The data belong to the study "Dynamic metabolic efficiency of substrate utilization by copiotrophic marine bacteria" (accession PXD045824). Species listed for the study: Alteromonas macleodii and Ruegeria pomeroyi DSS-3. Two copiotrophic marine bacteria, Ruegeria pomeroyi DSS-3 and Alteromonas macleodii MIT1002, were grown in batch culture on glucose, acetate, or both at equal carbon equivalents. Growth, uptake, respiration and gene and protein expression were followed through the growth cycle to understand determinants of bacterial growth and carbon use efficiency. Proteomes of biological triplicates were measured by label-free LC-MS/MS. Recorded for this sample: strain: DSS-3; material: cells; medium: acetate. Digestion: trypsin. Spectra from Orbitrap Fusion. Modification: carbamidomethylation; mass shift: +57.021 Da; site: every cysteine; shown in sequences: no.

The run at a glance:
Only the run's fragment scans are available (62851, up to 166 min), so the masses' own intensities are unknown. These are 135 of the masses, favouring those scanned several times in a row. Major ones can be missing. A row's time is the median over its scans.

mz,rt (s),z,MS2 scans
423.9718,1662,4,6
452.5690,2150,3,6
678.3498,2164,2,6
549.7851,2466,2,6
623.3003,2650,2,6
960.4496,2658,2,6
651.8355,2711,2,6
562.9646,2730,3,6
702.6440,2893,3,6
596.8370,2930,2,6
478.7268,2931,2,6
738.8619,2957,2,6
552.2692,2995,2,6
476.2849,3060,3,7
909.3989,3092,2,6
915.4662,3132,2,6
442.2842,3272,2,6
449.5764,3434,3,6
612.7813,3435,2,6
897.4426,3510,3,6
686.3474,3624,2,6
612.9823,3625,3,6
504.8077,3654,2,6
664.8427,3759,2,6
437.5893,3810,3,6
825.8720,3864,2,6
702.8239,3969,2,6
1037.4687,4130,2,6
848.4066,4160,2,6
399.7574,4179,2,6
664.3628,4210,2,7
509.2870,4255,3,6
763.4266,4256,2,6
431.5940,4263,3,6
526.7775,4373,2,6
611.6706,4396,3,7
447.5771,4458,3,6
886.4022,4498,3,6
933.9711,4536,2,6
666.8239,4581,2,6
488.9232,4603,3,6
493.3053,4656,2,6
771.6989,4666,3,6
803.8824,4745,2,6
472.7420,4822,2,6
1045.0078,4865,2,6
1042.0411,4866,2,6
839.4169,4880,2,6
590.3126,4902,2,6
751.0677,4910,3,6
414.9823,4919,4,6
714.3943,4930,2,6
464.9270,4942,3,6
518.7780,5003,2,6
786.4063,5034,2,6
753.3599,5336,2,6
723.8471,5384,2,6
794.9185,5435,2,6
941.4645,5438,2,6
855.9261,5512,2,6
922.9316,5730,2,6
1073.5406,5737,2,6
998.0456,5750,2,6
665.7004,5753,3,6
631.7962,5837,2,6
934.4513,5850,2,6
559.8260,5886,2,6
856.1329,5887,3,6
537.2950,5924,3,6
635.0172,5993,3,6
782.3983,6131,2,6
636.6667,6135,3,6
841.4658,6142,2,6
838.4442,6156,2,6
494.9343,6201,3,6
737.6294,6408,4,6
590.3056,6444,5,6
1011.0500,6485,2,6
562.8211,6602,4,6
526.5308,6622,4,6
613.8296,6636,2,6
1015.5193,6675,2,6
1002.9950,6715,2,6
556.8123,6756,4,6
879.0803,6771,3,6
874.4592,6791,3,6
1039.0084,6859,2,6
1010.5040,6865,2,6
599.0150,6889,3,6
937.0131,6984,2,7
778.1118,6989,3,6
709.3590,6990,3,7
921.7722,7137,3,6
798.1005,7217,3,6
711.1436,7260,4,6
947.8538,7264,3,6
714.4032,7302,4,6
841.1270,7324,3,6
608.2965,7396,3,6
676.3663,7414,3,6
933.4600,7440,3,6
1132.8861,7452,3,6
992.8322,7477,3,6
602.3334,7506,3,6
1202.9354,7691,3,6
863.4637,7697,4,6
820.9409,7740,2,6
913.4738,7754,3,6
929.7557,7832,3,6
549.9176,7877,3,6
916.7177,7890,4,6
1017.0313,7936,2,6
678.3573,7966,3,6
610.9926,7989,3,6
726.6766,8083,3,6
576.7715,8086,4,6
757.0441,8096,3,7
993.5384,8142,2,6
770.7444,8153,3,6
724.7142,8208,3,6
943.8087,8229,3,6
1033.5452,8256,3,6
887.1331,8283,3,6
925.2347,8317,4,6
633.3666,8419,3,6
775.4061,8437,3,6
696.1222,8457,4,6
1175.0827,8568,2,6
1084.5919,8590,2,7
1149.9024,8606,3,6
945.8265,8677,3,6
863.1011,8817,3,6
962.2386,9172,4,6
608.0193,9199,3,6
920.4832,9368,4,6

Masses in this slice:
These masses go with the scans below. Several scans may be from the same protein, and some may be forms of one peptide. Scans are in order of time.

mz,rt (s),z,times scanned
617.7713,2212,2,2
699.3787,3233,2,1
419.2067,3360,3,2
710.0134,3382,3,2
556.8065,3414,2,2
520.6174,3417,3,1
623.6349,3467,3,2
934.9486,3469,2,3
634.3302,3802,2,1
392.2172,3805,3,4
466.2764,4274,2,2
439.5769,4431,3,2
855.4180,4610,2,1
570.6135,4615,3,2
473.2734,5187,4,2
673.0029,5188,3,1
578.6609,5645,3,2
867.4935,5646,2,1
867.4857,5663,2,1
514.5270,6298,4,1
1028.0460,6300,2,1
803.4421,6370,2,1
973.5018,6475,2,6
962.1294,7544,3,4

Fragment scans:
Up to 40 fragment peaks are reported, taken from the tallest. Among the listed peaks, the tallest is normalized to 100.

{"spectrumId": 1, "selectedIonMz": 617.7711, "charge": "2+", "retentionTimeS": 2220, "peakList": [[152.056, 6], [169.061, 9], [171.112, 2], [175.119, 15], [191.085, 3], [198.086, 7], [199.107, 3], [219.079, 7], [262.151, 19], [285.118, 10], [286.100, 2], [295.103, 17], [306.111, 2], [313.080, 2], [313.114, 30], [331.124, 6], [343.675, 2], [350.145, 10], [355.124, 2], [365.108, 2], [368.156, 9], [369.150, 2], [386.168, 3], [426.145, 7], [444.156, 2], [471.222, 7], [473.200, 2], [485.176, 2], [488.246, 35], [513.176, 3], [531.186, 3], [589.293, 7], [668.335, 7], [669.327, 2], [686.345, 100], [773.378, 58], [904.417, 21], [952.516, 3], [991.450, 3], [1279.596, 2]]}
Fragment ions: 169.06 [b2-H2O], 171.11 [int PT-CO], 175.12 [y1], 191.09 [int SM-CO], 199.11 [int PT], 219.08 [int SM], 262.15 [y2], 306.11 [int SMS], 313.11 [b4-H2O], 331.12 [b4], 343.68 [y6++], 444.16 [b5-H2O], 471.22 [y4-NH3], 488.25 [y4], 531.19 [b6-H2O], 589.29 [y5], 668.34 [y6-H2O], 686.35 [y6], 773.38 [y7], 904.42 [y8], 991.45 [y9]
Sequences that fit:
1. EGGSMSPTPESR	99%
Source protein: Transcriptional regulator, LysR family (SPO0241, Q5LX30)

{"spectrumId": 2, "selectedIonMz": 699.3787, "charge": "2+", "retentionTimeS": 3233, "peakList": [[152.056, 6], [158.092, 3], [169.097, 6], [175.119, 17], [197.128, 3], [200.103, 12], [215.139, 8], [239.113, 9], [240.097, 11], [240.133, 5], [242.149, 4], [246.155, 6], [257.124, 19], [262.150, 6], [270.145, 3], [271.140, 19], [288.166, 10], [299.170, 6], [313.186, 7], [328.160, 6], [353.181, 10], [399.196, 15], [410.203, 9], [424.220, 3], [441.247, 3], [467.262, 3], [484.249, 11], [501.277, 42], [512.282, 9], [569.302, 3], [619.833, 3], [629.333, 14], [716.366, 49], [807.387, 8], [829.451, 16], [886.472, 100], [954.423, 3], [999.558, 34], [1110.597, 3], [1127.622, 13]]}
Fragment ions: 158.09 [y1-NH3], 169.10 [int PA], 175.12 [y1], 200.10 [int AQ], 240.13 [int PAA], 242.15 [int QL], 257.12 [int QQ], 262.15 [y2], 271.14 [b3], 299.17 [int QLG], 328.16 [int AQQ], 399.20 [b4], 441.25 [int AQQL], 484.25 [y5-NH3], 501.28 [y5], 512.28 [b5], 569.30 [b6], 619.83 [y12-NH3++], 629.33 [y6], 716.37 [y7], 829.45 [y8], 886.47 [y9], 999.56 [y10], 1110.60 [y11-NH3], 1127.62 [y11]
Sequences that fit:
1. AAQQLGISQPAASR	99%
Source protein: Transcriptional regulator, LysR family (SPO0241, Q5LX30)

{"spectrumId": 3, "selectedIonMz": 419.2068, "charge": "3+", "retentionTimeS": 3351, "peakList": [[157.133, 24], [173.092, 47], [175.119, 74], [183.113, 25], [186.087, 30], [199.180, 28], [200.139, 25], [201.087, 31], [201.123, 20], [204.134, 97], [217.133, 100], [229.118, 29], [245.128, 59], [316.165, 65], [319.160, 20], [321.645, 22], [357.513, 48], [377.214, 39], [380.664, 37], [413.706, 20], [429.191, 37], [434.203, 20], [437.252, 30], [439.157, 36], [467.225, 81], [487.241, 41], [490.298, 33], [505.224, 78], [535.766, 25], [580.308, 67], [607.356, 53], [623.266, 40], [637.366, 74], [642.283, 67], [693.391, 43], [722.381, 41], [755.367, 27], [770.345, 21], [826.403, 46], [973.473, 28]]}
Fragment ions: 186.09 [b3], 204.13 [y2], 316.17 [int APF], 319.16 [y3], 321.65 [y6++], 357.51 [y10+++], 413.71 [y8++], 439.16 [int HGED], 487.24 [y9++], 505.22 [y5], 535.77 [y10++], 642.28 [y6], 755.37 [y7], 826.40 [y8], 973.47 [y9]
Sequences that fit:
1. GGAPFALHGEDGK	99%
Source protein: Uncharacterized protein (SPO0355, Q5LXD5)

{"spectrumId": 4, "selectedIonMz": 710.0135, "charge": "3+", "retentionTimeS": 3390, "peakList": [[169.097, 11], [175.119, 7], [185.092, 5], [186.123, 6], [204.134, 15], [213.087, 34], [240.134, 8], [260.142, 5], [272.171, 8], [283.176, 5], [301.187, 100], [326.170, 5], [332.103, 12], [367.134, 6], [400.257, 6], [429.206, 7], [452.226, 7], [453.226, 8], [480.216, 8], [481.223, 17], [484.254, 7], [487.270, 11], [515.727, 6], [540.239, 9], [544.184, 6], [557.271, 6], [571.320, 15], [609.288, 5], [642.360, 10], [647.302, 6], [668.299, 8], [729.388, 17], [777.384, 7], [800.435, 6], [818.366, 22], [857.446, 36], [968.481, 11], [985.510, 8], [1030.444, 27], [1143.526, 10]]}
Fragment ions: 185.09 [int PD-CO], 186.12 [y2-H2O], 204.13 [y2], 213.09 [int PD], 260.14 [b2], 283.18 [y3-H2O], 301.19 [y3], 326.17 [int PDI], 332.10 [int CGN], 400.26 [y4], 484.25 [y11-H2O++], 487.27 [b5], 515.73 [b10++], 571.32 [y6], 642.36 [y7], 647.30 [b6], 729.39 [y8], 800.44 [y9], 818.37 [b8], 857.45 [y10], 968.48 [y11-NH3], 985.51 [y11], 1030.44 [b10], 1143.53 [b11]
Sequences that fit:
1. MKGAVCGNPDIQGASAGNVPGK	99%
Source protein: Extensin-like C-terminal domain-containing protein (SPO3175, Q5LNM8)

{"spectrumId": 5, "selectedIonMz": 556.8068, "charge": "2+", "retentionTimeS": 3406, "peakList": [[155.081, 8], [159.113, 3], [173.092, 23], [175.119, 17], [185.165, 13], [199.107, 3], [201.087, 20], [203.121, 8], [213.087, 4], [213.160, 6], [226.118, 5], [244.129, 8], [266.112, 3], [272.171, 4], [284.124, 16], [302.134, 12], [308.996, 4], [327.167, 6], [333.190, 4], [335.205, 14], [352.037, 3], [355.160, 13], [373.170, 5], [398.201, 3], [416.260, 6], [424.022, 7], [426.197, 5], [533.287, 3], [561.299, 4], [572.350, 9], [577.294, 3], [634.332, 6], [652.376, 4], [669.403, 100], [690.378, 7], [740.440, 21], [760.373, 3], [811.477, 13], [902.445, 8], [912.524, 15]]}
Fragment ions: 155.08 [int PG], 173.09 [a2], 175.12 [y1], 201.09 [b2], 226.12 [int APG], 244.13 [int TAA], 284.12 [b3-H2O], 302.13 [b3], 335.21 [y7++], 355.16 [b4-H2O], 373.17 [b4], 416.26 [y4], 426.20 [b5-H2O], 572.35 [y6], 652.38 [y7-NH3], 669.40 [y7], 740.44 [y8], 811.48 [y9], 912.52 [y10]
Sequences that fit:
1. AETAAPGVGALR	99%
Source protein: Uncharacterized protein (SPO0355, Q5LXD5)

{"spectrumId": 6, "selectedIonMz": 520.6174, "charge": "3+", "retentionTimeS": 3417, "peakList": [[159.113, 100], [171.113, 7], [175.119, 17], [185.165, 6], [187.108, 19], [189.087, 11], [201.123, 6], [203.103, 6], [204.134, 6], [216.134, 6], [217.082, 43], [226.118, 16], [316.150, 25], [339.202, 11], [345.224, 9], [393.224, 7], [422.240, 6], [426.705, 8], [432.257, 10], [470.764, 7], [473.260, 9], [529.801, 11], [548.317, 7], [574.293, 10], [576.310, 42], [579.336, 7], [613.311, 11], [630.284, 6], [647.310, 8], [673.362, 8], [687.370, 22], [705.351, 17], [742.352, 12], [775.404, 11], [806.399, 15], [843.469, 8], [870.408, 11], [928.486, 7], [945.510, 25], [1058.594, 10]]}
Fragment ions: 159.11 [a2], 171.11 [int IG], 187.11 [b2], 189.09 [int SE-CO], 204.13 [y2], 217.08 [int SE], 316.15 [int VSE], 473.26 [y9++], 529.80 [y10++], 579.34 [y11++], 630.28 [y6-NH3], 647.31 [y6], 687.37 [y13++], 775.40 [y7], 928.49 [y9-NH3], 945.51 [y9], 1058.59 [y10]
Sequences that fit:
1. SVSEVIGLKQNSNGK	99%
Source protein: Uncharacterized protein (SPO0355, Q5LXD5)

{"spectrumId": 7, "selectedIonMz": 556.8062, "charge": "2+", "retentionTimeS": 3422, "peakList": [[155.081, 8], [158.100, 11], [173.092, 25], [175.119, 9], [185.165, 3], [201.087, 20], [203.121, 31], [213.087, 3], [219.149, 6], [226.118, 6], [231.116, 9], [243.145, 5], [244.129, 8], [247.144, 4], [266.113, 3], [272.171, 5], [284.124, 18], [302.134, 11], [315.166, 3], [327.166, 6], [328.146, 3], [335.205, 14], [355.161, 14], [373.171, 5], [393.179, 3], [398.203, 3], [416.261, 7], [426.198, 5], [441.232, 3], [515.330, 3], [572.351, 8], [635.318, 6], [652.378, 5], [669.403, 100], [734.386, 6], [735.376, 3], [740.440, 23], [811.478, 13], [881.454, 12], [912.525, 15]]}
Same precursor as scan 5 and at about the same time. Recurring here: scan 5's y1, y4, y6, y7, y7++, y8, y9 and y10.
Fragment ions: 155.08 [int PG], 173.09 [a2], 175.12 [y1], 201.09 [b2], 226.12 [int APG], 244.13 [int TAA], 284.12 [b3-H2O], 302.13 [b3], 335.21 [y7++], 355.16 [b4-H2O], 373.17 [b4], 416.26 [y4], 426.20 [b5-H2O], 515.33 [y5], 572.35 [y6], 652.38 [y7-NH3], 669.40 [y7], 740.44 [y8], 811.48 [y9], 912.53 [y10]
Sequences that fit:
1. AETAAPGVGALR	99%
Source protein: Uncharacterized protein (SPO0355, Q5LXD5)
Likely co-fragmented peptide: MVFVNKMDK/2 at m/z 556.28, with 231.12 [b2], 393.18 [y3], 635.32 [y5], 734.39 [y6], 881.45 [y7]

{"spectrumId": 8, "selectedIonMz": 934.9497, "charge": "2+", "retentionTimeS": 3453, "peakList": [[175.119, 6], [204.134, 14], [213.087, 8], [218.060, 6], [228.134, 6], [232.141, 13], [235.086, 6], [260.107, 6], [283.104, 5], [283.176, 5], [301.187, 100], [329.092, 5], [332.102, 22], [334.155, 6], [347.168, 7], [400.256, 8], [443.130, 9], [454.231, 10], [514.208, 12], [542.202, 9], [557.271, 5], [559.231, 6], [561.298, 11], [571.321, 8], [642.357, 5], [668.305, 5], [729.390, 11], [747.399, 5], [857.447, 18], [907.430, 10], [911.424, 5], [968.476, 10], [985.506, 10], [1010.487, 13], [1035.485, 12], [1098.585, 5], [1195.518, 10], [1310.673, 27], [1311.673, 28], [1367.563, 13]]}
Compared with scan 4, this peptide measures about 259.13 Da lighter. The peaks in common include that scan's y2, y3, y4, y6, y7, y8, y10 and y11. Shifted by that mass: scan 4's b5 to 228.13 (b3 here), b8 to 559.23 (b6 here).
Fragment ions: 204.13 [y2], 213.09 [int PD], 218.06 [int CG], 228.13 [b3], 260.11 [int VC], 283.18 [y3-H2O], 301.19 [y3], 332.10 [int CGN], 400.26 [y4], 454.23 [int PDIQ], 542.20 [b6-NH3], 559.23 [b6], 571.32 [y6], 642.36 [y7], 729.39 [y8], 857.45 [y10], 968.48 [y11-NH3], 985.51 [y11], 1098.59 [y12], 1310.67 [y14], 1311.67 [y14 M+1]
Sequences that fit:
1. GAVCGNPDIQGASAGNVPGK	99%
Source protein: Extensin-like C-terminal domain-containing protein (SPO3175, Q5LNM8)

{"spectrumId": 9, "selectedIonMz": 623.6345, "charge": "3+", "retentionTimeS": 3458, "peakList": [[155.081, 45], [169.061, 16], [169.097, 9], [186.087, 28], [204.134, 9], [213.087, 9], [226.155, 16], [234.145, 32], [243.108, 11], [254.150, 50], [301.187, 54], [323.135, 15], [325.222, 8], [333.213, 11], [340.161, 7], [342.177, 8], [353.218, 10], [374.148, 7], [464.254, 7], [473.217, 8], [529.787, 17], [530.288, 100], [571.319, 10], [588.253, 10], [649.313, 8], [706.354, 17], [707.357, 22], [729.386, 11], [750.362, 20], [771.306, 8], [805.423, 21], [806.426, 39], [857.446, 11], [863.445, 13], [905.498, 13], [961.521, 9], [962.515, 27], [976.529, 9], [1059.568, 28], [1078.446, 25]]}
Same neutral mass as scan 8, in a different charge state and at about the same time. The peaks in common include scan 8's y2, y3, y6, y8 and y10.
Fragment ions: 204.13 [y2], 301.19 [y3], 571.32 [y6], 729.39 [y8], 771.31 [b8], 857.45 [y10]
Sequences that fit:
1. GAVCGNPDIQGASAGNVPGK	90%
Source protein: Extensin-like C-terminal domain-containing protein (SPO3175, Q5LNM8)
Likely co-fragmented peptide: ANPGVVNQMVSK/2 at m/z 622.33, with 186.09 [b2], 234.15 [y2], 333.21 [y3], 340.16 [b4], 464.25 [y4], 706.35 [y6], 805.42 [y7]

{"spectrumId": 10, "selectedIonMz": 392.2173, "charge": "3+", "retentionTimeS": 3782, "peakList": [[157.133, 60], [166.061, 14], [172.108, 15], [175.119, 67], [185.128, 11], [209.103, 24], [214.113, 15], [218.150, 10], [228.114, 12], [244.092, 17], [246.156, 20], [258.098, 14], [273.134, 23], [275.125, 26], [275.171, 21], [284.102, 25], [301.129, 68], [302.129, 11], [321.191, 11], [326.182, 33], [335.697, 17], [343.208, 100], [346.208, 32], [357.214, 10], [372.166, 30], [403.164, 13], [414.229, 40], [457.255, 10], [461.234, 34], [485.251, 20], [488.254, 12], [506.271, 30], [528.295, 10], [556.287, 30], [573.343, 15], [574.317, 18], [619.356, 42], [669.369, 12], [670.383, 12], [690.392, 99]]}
Fragment ions: 157.13 [a2], 172.11 [y3++], 175.12 [y1], 185.13 [b2], 209.10 [int HA], 246.16 [y2], 273.13 [int YH-CO], 301.13 [int YH], 326.18 [y3-NH3], 343.21 [y3], 372.17 [int YHA], 414.23 [y7++], 457.26 [a4], 485.25 [b4], 506.27 [y4], 528.30 [a5], 556.29 [b5], 619.36 [y5], 669.37 [b6], 690.39 [y6]
Sequences that fit:
1. ALYHALYPAR	99%
Source protein: Uncharacterized protein (SPO0355, Q5LXD5)

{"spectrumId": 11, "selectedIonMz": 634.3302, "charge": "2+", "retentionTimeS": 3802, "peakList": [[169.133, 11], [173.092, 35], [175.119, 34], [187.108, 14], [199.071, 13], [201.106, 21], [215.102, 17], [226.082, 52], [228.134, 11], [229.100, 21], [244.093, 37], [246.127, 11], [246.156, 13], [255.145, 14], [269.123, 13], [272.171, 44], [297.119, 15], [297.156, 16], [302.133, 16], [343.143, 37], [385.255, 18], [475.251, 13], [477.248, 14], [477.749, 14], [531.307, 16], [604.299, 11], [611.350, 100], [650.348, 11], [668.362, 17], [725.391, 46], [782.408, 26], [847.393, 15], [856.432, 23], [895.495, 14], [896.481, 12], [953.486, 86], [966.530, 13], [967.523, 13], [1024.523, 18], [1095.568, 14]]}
Fragment ions: 173.09 [b2], 175.12 [y1], 246.16 [y2], 302.13 [b3], 475.25 [y8-NH3++], 531.31 [y4], 668.36 [y5], 782.41 [y6], 895.50 [y7], 966.53 [y8], 1095.57 [y9]
Sequences that fit:
1. TAEALNHWVAR	99%
Source protein: Extensin-like C-terminal domain-containing protein (SPO3175, Q5LNM8)

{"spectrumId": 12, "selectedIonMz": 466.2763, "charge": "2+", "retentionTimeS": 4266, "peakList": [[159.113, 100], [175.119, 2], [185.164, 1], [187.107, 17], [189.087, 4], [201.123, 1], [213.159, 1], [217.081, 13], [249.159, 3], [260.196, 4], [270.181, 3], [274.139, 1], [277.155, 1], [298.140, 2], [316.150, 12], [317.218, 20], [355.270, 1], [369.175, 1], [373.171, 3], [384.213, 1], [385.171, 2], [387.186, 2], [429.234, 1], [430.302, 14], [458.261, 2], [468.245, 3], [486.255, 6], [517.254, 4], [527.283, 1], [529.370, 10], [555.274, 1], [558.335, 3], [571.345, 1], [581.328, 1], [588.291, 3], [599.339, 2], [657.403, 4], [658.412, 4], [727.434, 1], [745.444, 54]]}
Compared with scan 6, this peptide measures about 628.29 Da lighter. Recurring here: that scan's b2. Moved by the same mass: scan 6's y9 to 317.22 (y3 here), y10 to 430.30 (y4 here).
Fragment ions: 159.11 [a2], 185.16 [int VI-CO], 187.11 [b2], 189.09 [int SE-CO], 213.16 [int VI], 217.08 [int SE], 260.20 [y2], 270.18 [int VIG], 274.14 [b3], 298.14 [int VSE-H2O], 316.15 [int VSE], 317.22 [y3], 385.17 [b4-H2O], 429.23 [int SEVI], 430.30 [y4], 529.37 [y5], 658.41 [y6], 727.43 [y7-H2O], 745.44 [y7]
Sequences that fit:
1. SVSEVIGLK	99%
Source protein: Uncharacterized protein (SPO0355, Q5LXD5)

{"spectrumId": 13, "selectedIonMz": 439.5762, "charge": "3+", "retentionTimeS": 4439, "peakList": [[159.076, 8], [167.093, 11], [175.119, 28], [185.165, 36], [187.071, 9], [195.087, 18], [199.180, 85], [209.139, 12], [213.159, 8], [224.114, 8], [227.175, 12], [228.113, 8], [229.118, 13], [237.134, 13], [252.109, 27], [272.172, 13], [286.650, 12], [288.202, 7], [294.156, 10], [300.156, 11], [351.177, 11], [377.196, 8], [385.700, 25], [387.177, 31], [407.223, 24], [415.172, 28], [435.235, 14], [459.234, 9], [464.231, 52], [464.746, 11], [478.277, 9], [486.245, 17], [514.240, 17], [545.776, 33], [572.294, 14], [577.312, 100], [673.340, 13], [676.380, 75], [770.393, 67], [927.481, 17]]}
Fragment ions: 167.09 [int GH-CO], 175.12 [y1], 195.09 [int GH], 199.18 [a2], 209.14 [int HV-CO], 227.18 [b2], 237.13 [int HV], 252.11 [int GGH], 294.16 [int GHV], 351.18 [int GGHV], 377.20 [y3], 407.22 [y7++], 415.17 [int YGGH], 464.23 [y4], 545.78 [y10++], 577.31 [y5], 676.38 [y6], 927.48 [y9]
Sequences that fit:
1. LIYGGHVISMAR	99%
Source protein: Uncharacterized protein (SPO0355, Q5LXD5)
Likely co-fragmented peptide: VLDAFPTHYPR/3 at m/z 439.23, with 213.16 [b2], 272.17 [y2], 435.24 [y3], 572.29 [y4], 673.34 [y5], 770.39 [y6]

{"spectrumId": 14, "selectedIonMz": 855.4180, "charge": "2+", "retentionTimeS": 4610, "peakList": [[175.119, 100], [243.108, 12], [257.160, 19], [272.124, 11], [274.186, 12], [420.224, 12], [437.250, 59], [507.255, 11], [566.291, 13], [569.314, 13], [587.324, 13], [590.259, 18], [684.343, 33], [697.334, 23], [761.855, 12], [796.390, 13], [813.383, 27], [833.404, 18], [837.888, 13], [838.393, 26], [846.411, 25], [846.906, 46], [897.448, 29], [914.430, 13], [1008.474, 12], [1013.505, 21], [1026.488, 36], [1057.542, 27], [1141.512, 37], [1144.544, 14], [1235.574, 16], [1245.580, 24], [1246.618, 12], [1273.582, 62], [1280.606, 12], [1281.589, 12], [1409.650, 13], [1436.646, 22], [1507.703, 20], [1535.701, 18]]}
Fragment ions: 175.12 [y1], 243.11 [int NQ], 257.16 [a3], 274.19 [y2], 420.22 [y3-NH3], 437.25 [y3], 507.26 [b9++], 566.29 [y4], 569.31 [b5], 684.34 [b6], 697.33 [y5], 761.86 [y12-NH3++], 796.39 [y6], 813.38 [b7], 846.41 [precursor-H2O++], 846.91 [precursor-NH3++], 897.45 [y7], 914.43 [b8], 1008.47 [y8-H2O], 1013.51 [b9], 1026.49 [y8], 1141.51 [y9], 1144.54 [b10], 1245.58 [a11], 1273.58 [b11], 1280.61 [y10-NH3], 1436.65 [b12], 1535.70 [b13]
Sequences that fit:
1. GLNQRDETVMEYVR	99%
Source protein: Uncharacterized protein (SPO0355, Q5LXD5)

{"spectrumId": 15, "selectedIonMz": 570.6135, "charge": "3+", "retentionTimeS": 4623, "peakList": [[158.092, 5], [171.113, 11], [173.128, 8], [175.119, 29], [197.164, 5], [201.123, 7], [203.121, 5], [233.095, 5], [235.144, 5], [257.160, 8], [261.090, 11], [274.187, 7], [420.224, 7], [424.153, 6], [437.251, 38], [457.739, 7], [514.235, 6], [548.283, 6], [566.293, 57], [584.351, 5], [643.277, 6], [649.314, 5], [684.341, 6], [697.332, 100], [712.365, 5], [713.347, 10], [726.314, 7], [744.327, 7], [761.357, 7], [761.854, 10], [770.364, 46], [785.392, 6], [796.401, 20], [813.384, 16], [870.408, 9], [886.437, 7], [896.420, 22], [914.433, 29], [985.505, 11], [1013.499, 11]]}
Same neutral mass as scan 14, at another charge and at about the same time. The peaks in common include that scan's b8, b9, y1, y2, y3, y4, y5 and y6.
Fragment ions: 158.09 [y1-NH3], 171.11 [b2], 173.13 [int TV-CO], 175.12 [y1], 201.12 [int TV], 233.10 [int ME-CO], 257.16 [a3], 261.09 [int ME], 274.19 [y2], 420.22 [y3-NH3], 424.15 [int MEY], 437.25 [y3], 514.24 [int NQRD], 548.28 [y4-H2O], 566.29 [y4], 649.31 [y10++], 684.34 [b6], 697.33 [y5], 713.35 [y11++], 761.36 [y12-H2O++], 761.85 [y12-NH3++], 770.36 [y12++], 785.39 [a7], 796.40 [y6], 813.38 [b7], 886.44 [a8], 896.42 [b8-H2O], 914.43 [b8], 985.51 [a9], 1013.50 [b9]
Sequences that fit:
1. GLNQRDETVMEYVR	99%
Source protein: Uncharacterized protein (SPO0355, Q5LXD5)

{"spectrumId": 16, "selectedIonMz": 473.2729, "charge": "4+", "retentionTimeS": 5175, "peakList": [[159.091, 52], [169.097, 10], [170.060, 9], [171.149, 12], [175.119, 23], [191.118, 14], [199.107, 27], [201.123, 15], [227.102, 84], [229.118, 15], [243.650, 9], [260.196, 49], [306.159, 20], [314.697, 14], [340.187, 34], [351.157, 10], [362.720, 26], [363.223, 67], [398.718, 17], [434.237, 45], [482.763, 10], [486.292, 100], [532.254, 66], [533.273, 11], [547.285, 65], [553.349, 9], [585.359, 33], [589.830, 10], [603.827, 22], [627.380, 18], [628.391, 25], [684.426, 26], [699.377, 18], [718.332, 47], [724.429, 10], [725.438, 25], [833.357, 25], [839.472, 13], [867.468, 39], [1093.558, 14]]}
Fragment ions: 169.10 [int AP], 199.11 [int PE-CO], 201.12 [int DL-CO], 227.10 [int PE], 229.12 [int DL], 243.65 [y4++], 260.20 [y2], 306.16 [b5-NH3++], 340.19 [int PEI], 398.72 [b7++], 434.24 [b8++], 482.76 [b9++], 486.29 [y4], 547.29 [b10++], 585.36 [y5], 603.83 [b11++], 684.43 [y6], 699.38 [b6], 839.47 [a8], 867.47 [b8], 1093.56 [b10]
Sequences that fit:
1. KRDLDAPAPEIVVPELK	99%
Source protein: Uncharacterized protein (SPO0355, Q5LXD5)

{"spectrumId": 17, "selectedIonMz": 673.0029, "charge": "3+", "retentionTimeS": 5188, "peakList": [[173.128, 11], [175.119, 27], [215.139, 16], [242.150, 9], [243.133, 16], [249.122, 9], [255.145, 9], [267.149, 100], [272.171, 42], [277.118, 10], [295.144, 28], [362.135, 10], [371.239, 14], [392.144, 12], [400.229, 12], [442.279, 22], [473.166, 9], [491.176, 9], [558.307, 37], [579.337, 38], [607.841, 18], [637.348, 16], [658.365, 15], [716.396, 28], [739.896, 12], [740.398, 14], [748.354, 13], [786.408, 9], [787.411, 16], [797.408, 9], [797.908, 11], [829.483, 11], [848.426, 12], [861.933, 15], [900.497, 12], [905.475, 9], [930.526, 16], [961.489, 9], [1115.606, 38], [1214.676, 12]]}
Fragment ions: 175.12 [y1], 215.14 [int TL], 249.12 [int FE-CO], 255.15 [y2-NH3], 267.15 [a2], 272.17 [y2], 277.12 [int FE], 295.14 [b2], 371.24 [y3], 392.14 [int FED], 442.28 [y4], 558.31 [y10++], 579.34 [y5], 607.84 [y11++], 658.37 [y12++], 716.40 [y6], 739.90 [y13++], 740.40 [y13++ M+1], 797.41 [y14++], 797.91 [y14++ M+1], 829.48 [y7], 861.93 [y15++], 930.53 [y8], 1115.61 [y10], 1214.68 [y11]
Sequences that fit:
1. FFEDYTVGQTLHHAVPR	99%
Source protein: Uncharacterized protein (SPO0355, Q5LXD5)

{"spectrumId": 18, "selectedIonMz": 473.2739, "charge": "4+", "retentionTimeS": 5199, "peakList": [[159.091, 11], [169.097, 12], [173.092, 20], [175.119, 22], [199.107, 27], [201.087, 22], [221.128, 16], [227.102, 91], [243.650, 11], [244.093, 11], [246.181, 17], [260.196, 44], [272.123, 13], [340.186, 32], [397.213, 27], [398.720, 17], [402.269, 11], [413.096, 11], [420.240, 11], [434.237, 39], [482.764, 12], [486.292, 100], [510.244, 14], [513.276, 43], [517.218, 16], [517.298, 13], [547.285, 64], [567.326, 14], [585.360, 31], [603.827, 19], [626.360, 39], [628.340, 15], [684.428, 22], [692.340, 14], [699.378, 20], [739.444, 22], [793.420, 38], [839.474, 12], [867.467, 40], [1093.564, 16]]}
The same precursor as scan 16 and at about the same time. Recurring here: scan 16's b10, b10++, b11++, y2, y4, y4++, y5 and y6.
Fragment ions: 169.10 [int AP], 199.11 [int PE-CO], 227.10 [int PE], 243.65 [y4++], 260.20 [y2], 340.19 [int PEI], 398.72 [b7++], 434.24 [b8++], 482.76 [b9++], 486.29 [y4], 547.29 [b10++], 585.36 [y5], 603.83 [b11++], 628.34 [b5], 684.43 [y6], 699.38 [b6], 839.47 [a8], 867.47 [b8], 1093.56 [b10]
Sequences that fit:
1. KRDLDAPAPEIVVPELK	99%
Source protein: Uncharacterized protein (SPO0355, Q5LXD5)
Likely co-fragmented peptide: AGRLDLLLQDPETYKR/4 at m/z 472.76, with 175.12 [y1], 513.28 [b5], 567.33 [y4], 626.36 [b6], 739.44 [b7], 793.42 [y6]

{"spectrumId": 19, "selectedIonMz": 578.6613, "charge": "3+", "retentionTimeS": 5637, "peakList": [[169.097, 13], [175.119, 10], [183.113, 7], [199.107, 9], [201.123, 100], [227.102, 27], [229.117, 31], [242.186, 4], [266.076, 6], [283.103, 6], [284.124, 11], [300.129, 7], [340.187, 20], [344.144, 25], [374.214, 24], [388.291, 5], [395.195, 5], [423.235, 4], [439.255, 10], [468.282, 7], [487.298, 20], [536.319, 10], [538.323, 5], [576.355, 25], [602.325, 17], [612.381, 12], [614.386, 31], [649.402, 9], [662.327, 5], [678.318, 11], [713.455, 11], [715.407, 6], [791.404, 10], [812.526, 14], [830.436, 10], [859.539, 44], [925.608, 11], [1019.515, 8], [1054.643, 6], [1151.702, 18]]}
Fragment ions: 169.10 [int AP], 199.11 [int PE-CO], 201.12 [a2], 227.10 [int PE], 229.12 [b2], 242.19 [int LK], 284.12 [int DAP], 340.19 [int PEI], 344.14 [b3], 388.29 [y3], 439.26 [int PEIV], 468.28 [int PELK], 538.32 [int PEIVV], 576.36 [y10++], 614.39 [y5], 713.46 [y6], 812.53 [y7], 925.61 [y8], 1054.64 [y9], 1151.70 [y10]
Sequences that fit:
1. DLDAPAPEIVVPELKK	99%
Source protein: Uncharacterized protein (SPO0355, Q5LXD5)

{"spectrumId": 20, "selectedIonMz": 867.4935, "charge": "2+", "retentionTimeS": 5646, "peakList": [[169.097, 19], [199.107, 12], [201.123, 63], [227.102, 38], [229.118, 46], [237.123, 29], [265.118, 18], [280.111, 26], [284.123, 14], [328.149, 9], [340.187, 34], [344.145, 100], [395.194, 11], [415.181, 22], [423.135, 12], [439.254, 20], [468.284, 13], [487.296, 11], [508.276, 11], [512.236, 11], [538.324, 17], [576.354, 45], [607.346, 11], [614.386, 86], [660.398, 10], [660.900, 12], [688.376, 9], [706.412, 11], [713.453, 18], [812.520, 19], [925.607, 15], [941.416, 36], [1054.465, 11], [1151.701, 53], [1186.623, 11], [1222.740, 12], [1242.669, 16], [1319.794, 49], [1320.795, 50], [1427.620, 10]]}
The same neutral mass as scan 19, in a different charge state and at about the same time. Shared peaks include scan 19's b2, b3, y5, y6, y7, y8, y10 and y10++.
Fragment ions: 169.10 [int AP], 199.11 [int PE-CO], 201.12 [a2], 227.10 [int PE], 229.12 [b2], 284.12 [int DAP], 340.19 [int PEI], 344.15 [b3], 395.19 [int PAPE], 415.18 [b4], 439.25 [int PEIV], 468.28 [int PELK], 508.28 [int PAPEI], 512.24 [b5], 538.32 [int PEIVV], 576.35 [y10++], 607.35 [int PAPEIV], 614.39 [y5], 660.40 [y12++], 660.90 [y12++ M+1], 713.45 [y6], 812.52 [y7], 925.61 [y8], 1151.70 [y10], 1222.74 [y11], 1319.79 [y12], 1320.80 [y12 M+1]
Sequences that fit:
1. DLDAPAPEIVVPELKK	90%
Source protein: Uncharacterized protein (SPO0355, Q5LXD5)

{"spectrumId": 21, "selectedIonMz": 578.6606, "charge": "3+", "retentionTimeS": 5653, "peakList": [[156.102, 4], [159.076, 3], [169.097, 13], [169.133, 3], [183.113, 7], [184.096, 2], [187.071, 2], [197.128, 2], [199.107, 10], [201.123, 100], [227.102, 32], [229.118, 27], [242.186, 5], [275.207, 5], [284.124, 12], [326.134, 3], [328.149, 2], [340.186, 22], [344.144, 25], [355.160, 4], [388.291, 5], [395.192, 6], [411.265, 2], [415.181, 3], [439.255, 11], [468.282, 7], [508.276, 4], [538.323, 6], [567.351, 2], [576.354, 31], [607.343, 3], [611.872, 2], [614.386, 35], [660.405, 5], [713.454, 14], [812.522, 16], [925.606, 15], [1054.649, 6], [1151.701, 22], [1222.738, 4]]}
The same precursor as scan 19 and at about the same time. Shared peaks include scan 19's y3, y5, y6, y7, y8, y9, y10 and y10++.
Fragment ions: 159.08 [int DA-CO], 169.10 [int AP], 169.13 [int VP-CO], 187.07 [int DA], 197.13 [int VP], 199.11 [int PE-CO], 201.12 [a2], 227.10 [int PE], 229.12 [b2], 242.19 [int LK], 275.21 [y2], 284.12 [int DAP], 326.13 [b3-H2O], 340.19 [int PEI], 344.14 [b3], 355.16 [int DAPA], 388.29 [y3], 395.19 [int PAPE], 415.18 [b4], 439.26 [int PEIV], 468.28 [int PELK], 508.28 [int PAPEI], 538.32 [int PEIVV], 567.35 [y10-H2O++], 576.35 [y10++], 607.34 [int PAPEIV], 611.87 [y11++], 614.39 [y5], 660.41 [y12++], 713.45 [y6], 812.52 [y7], 925.61 [y8], 1054.65 [y9], 1151.70 [y10], 1222.74 [y11]
Sequences that fit:
1. DLDAPAPEIVVPELKK	99%
Source protein: Uncharacterized protein (SPO0355, Q5LXD5)

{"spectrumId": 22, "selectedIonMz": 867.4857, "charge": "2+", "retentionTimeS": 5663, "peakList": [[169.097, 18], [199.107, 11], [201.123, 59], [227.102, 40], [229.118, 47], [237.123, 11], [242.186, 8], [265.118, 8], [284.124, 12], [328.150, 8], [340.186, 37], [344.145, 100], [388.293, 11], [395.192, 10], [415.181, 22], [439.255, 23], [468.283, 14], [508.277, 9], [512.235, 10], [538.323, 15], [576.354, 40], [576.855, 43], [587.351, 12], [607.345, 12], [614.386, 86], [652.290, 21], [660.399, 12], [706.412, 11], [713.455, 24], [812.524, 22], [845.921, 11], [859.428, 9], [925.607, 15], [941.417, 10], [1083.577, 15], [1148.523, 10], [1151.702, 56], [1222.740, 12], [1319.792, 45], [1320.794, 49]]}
The same neutral mass as scan 21, in a different charge state and at about the same time. Shared peaks include scan 21's y5, y6, y7, y8, y10, y10++, y11 and y12++.
Fragment ions: 169.10 [int AP], 199.11 [int PE-CO], 201.12 [a2], 227.10 [int PE], 229.12 [b2], 242.19 [int LK], 284.12 [int DAP], 340.19 [int PEI], 344.15 [b3], 388.29 [y3], 395.19 [int PAPE], 415.18 [b4], 439.26 [int PEIV], 468.28 [int PELK], 508.28 [int PAPEI], 512.24 [b5], 538.32 [int PEIVV], 576.35 [y10++], 576.86 [y10++ M+1], 607.35 [int PAPEIV], 614.39 [y5], 660.40 [y12++], 713.46 [y6], 812.52 [y7], 925.61 [y8], 1151.70 [y10], 1222.74 [y11], 1319.79 [y12], 1320.79 [y12 M+1]
Sequences that fit:
1. DLDAPAPEIVVPELKK	99%
Source protein: Uncharacterized protein (SPO0355, Q5LXD5)

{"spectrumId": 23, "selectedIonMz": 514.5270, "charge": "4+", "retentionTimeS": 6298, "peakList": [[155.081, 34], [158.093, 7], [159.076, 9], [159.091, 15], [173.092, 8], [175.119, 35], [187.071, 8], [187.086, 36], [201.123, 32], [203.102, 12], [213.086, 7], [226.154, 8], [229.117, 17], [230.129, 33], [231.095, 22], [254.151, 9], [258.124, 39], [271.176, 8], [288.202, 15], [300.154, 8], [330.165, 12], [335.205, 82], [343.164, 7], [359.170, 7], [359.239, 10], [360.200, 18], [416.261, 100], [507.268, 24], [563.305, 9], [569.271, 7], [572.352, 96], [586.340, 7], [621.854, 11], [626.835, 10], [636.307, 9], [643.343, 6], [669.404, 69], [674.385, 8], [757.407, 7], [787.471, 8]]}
Against scan 5, this peptide measures about 942.48 Da heavier. Shared peaks include scan 5's y1, y4, y6, y7 and y7++.
Fragment ions: 155.08 [int PG], 158.09 [y1-NH3], 159.09 [imm. W], 173.09 [int TA], 175.12 [y1], 201.12 [int EV-CO], 203.10 [int TE-CO], 213.09 [int TE-H2O], 229.12 [int EV], 230.13 [a2], 231.10 [int TE], 254.15 [int PGV], 258.12 [b2], 271.18 [y2-NH3], 288.20 [y2], 330.17 [int TEV], 335.21 [y7++], 359.17 [b3], 359.24 [y3], 416.26 [y4], 569.27 [b5-H2O], 572.35 [y6], 669.40 [y7]
Sequences that fit:
1. AWTEVLDKAETAAPGVGALR	90%
Source protein: Uncharacterized protein (SPO0355, Q5LXD5)

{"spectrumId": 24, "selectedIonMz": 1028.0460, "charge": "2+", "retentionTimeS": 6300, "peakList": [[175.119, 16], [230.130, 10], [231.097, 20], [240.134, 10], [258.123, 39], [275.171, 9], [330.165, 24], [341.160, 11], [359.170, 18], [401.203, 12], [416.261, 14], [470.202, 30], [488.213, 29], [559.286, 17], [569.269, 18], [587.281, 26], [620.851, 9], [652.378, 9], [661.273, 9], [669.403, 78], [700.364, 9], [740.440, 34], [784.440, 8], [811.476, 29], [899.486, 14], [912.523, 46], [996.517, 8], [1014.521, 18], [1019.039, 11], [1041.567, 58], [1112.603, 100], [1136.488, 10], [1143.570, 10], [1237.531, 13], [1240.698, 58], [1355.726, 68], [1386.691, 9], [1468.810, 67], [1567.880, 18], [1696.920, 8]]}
Same neutral mass as scan 23, at another charge and at about the same time. Shared peaks include that scan's b2, b3, y1, y4 and y7.
Fragment ions: 175.12 [y1], 230.13 [a2], 231.10 [int TE], 240.13 [int AAP], 258.12 [b2], 330.17 [int TEV], 341.16 [b3-H2O], 359.17 [b3], 416.26 [y4], 470.20 [b4-H2O], 488.21 [b4], 559.29 [a5], 569.27 [b5-H2O], 587.28 [b5], 620.85 [y13++], 652.38 [y7-NH3], 669.40 [y7], 700.36 [b6], 740.44 [y8], 784.44 [y16++], 811.48 [y9], 899.49 [y18++], 912.52 [y10], 996.52 [b9-H2O], 1014.52 [b9], 1019.04 [precursor-H2O++], 1041.57 [y11], 1112.60 [y12], 1143.57 [b10], 1240.70 [y13], 1355.73 [y14], 1386.69 [b13], 1468.81 [y15], 1567.88 [y16], 1696.92 [y17]
Sequences that fit:
1. AWTEVLDKAETAAPGVGALR	99%
Source protein: Uncharacterized protein (SPO0355, Q5LXD5)

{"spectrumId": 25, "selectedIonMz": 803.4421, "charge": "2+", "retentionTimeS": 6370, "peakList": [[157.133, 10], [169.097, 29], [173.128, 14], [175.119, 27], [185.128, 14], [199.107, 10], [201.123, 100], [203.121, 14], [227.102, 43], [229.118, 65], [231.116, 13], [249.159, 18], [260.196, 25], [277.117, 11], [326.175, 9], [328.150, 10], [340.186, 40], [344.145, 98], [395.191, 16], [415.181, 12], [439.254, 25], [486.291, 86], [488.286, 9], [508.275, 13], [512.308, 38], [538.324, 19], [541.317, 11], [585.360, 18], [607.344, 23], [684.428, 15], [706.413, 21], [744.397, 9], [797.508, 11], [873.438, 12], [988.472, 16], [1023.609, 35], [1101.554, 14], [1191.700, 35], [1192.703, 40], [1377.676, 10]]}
Relative to scan 22, this peptide measures about 128.09 Da lighter. The peaks in common include that scan's b2, b3 and b4. Moved by the same mass: scan 22's y5 to 486.29 (y4 here), y6 to 585.36 (y5 here), y7 to 684.43 (y6 here), y8 to 797.51 (y7 here), y10 to 1023.61 (y9 here).
Fragment ions: 169.10 [int AP], 199.11 [int PE-CO], 201.12 [a2], 227.10 [int PE], 229.12 [b2], 260.20 [y2], 340.19 [int PEI], 344.15 [b3], 395.19 [int PAPE], 415.18 [b4], 439.25 [int PEIV], 486.29 [y4], 508.28 [int PAPEI], 512.31 [y9++], 538.32 [int PEIVV], 585.36 [y5], 607.34 [int PAPEIV], 684.43 [y6], 797.51 [y7], 1023.61 [y9], 1191.70 [y11], 1192.70 [y11 M+1]
Sequences that fit:
1. DLDAPAPEIVVPELK	99%
Source protein: Uncharacterized protein (SPO0355, Q5LXD5)

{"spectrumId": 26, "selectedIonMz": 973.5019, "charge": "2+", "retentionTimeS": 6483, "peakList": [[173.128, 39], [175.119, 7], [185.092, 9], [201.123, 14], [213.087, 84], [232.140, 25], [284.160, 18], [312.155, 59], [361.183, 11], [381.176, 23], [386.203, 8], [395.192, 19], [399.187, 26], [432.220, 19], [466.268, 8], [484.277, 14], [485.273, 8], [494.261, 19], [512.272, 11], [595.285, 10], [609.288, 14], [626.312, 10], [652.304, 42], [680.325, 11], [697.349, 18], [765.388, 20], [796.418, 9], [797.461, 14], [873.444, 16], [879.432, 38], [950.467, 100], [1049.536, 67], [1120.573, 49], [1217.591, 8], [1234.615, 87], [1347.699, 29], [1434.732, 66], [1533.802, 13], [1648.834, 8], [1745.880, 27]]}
Fragment ions: 173.13 [a2], 175.12 [y1], 185.09 [int PD-CO], 201.12 [b2], 213.09 [int PD], 232.14 [y2], 312.16 [int VPD], 361.18 [y3], 386.20 [int SLNA], 395.19 [b4-H2O], 399.19 [int PDVS], 432.22 [y4], 484.28 [a5], 494.26 [b5-H2O], 512.27 [b5], 595.29 [y5], 626.31 [int PDVSLN], 652.30 [y6], 765.39 [y7], 873.44 [y17++], 879.43 [y8], 950.47 [y9], 1049.54 [y10], 1120.57 [y11], 1217.59 [y12-NH3], 1234.62 [y12], 1347.70 [y13], 1434.73 [y14], 1533.80 [y15], 1648.83 [y16], 1745.88 [y17]
Sequences that fit:
1. TVPDVSLNAVANLGYAEGR	99%
Source protein: Uncharacterized protein (SPO0355, Q5LXD5)

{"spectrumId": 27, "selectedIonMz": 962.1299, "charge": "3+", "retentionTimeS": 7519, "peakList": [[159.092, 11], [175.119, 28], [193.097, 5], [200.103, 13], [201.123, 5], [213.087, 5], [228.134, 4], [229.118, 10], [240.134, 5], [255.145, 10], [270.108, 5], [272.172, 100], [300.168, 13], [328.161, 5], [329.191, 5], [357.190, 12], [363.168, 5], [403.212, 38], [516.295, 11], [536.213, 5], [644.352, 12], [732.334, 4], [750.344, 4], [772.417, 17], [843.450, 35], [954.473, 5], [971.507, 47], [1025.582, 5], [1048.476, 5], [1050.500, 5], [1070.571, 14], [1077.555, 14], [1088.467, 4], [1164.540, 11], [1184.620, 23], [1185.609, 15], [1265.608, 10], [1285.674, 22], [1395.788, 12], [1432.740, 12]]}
Fragment ions: -
Sequences that fit: not identified

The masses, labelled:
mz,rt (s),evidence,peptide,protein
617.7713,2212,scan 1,EGGSMSPTPESR,"Transcriptional regulator, LysR family (Q5LX30)"
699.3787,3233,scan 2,AAQQLGISQPAASR,"Transcriptional regulator, LysR family (Q5LX30)"
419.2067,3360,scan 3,GGAPFALHGEDGK,Uncharacterized protein (Q5LXD5)
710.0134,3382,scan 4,MKGAVCGNPDIQGASAGNVPGK,Extensin-like C-terminal domain-containing protein (Q5LNM8)
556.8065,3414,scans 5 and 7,AETAAPGVGALR,Uncharacterized protein (Q5LXD5)
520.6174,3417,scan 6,SVSEVIGLKQNSNGK,Uncharacterized protein (Q5LXD5)
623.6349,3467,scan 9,GAVCGNPDIQGASAGNVPGK,Extensin-like C-terminal domain-containing protein (Q5LNM8)
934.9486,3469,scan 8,GAVCGNPDIQGASAGNVPGK,Extensin-like C-terminal domain-containing protein (Q5LNM8)
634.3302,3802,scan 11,TAEALNHWVAR,Extensin-like C-terminal domain-containing protein (Q5LNM8)
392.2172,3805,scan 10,ALYHALYPAR,Uncharacterized protein (Q5LXD5)
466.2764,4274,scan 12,SVSEVIGLK,Uncharacterized protein (Q5LXD5)
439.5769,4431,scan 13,LIYGGHVISMAR,Uncharacterized protein (Q5LXD5)
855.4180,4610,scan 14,GLNQRDETVMEYVR,Uncharacterized protein (Q5LXD5)
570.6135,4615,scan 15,GLNQRDETVMEYVR,Uncharacterized protein (Q5LXD5)
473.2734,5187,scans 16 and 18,KRDLDAPAPEIVVPELK,Uncharacterized protein (Q5LXD5)
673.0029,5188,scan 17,FFEDYTVGQTLHHAVPR,Uncharacterized protein (Q5LXD5)
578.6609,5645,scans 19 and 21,DLDAPAPEIVVPELKK,Uncharacterized protein (Q5LXD5)
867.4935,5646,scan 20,DLDAPAPEIVVPELKK,Uncharacterized protein (Q5LXD5)
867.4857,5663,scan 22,DLDAPAPEIVVPELKK,Uncharacterized protein (Q5LXD5)
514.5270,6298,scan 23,AWTEVLDKAETAAPGVGALR,Uncharacterized protein (Q5LXD5)
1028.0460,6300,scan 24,AWTEVLDKAETAAPGVGALR,Uncharacterized protein (Q5LXD5)
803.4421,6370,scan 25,DLDAPAPEIVVPELK,Uncharacterized protein (Q5LXD5)
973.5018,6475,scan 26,TVPDVSLNAVANLGYAEGR,Uncharacterized protein (Q5LXD5)
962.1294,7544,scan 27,unknown,-

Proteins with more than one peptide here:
- Scans 1 and 2: 2 peptides of Transcriptional regulator, LysR family (SPO0241, Q5LX30). These scans cover residues 23-36 and 53-64 of its 309 residues.
- Scans 3, 5, 6, 7, 10, 12, 13, 14, 15, 16, 17, 18, 19, 20, 21, 22, 23, 24, 25 and 26: 13 peptides of Uncharacterized protein (SPO0355, Q5LXD5). These scans cover residues 9-25, 33-42, 75-93, 106-120, 130-143, 149-166, 242-253, 286-305 and 313-325 of its 342 residues.
- Scans 4, 8, 9 and 11: 3 peptides of Extensin-like C-terminal domain-containing protein (SPO3175, Q5LNM8). These scans cover residues 113-134 and 164-174 of its 286 residues.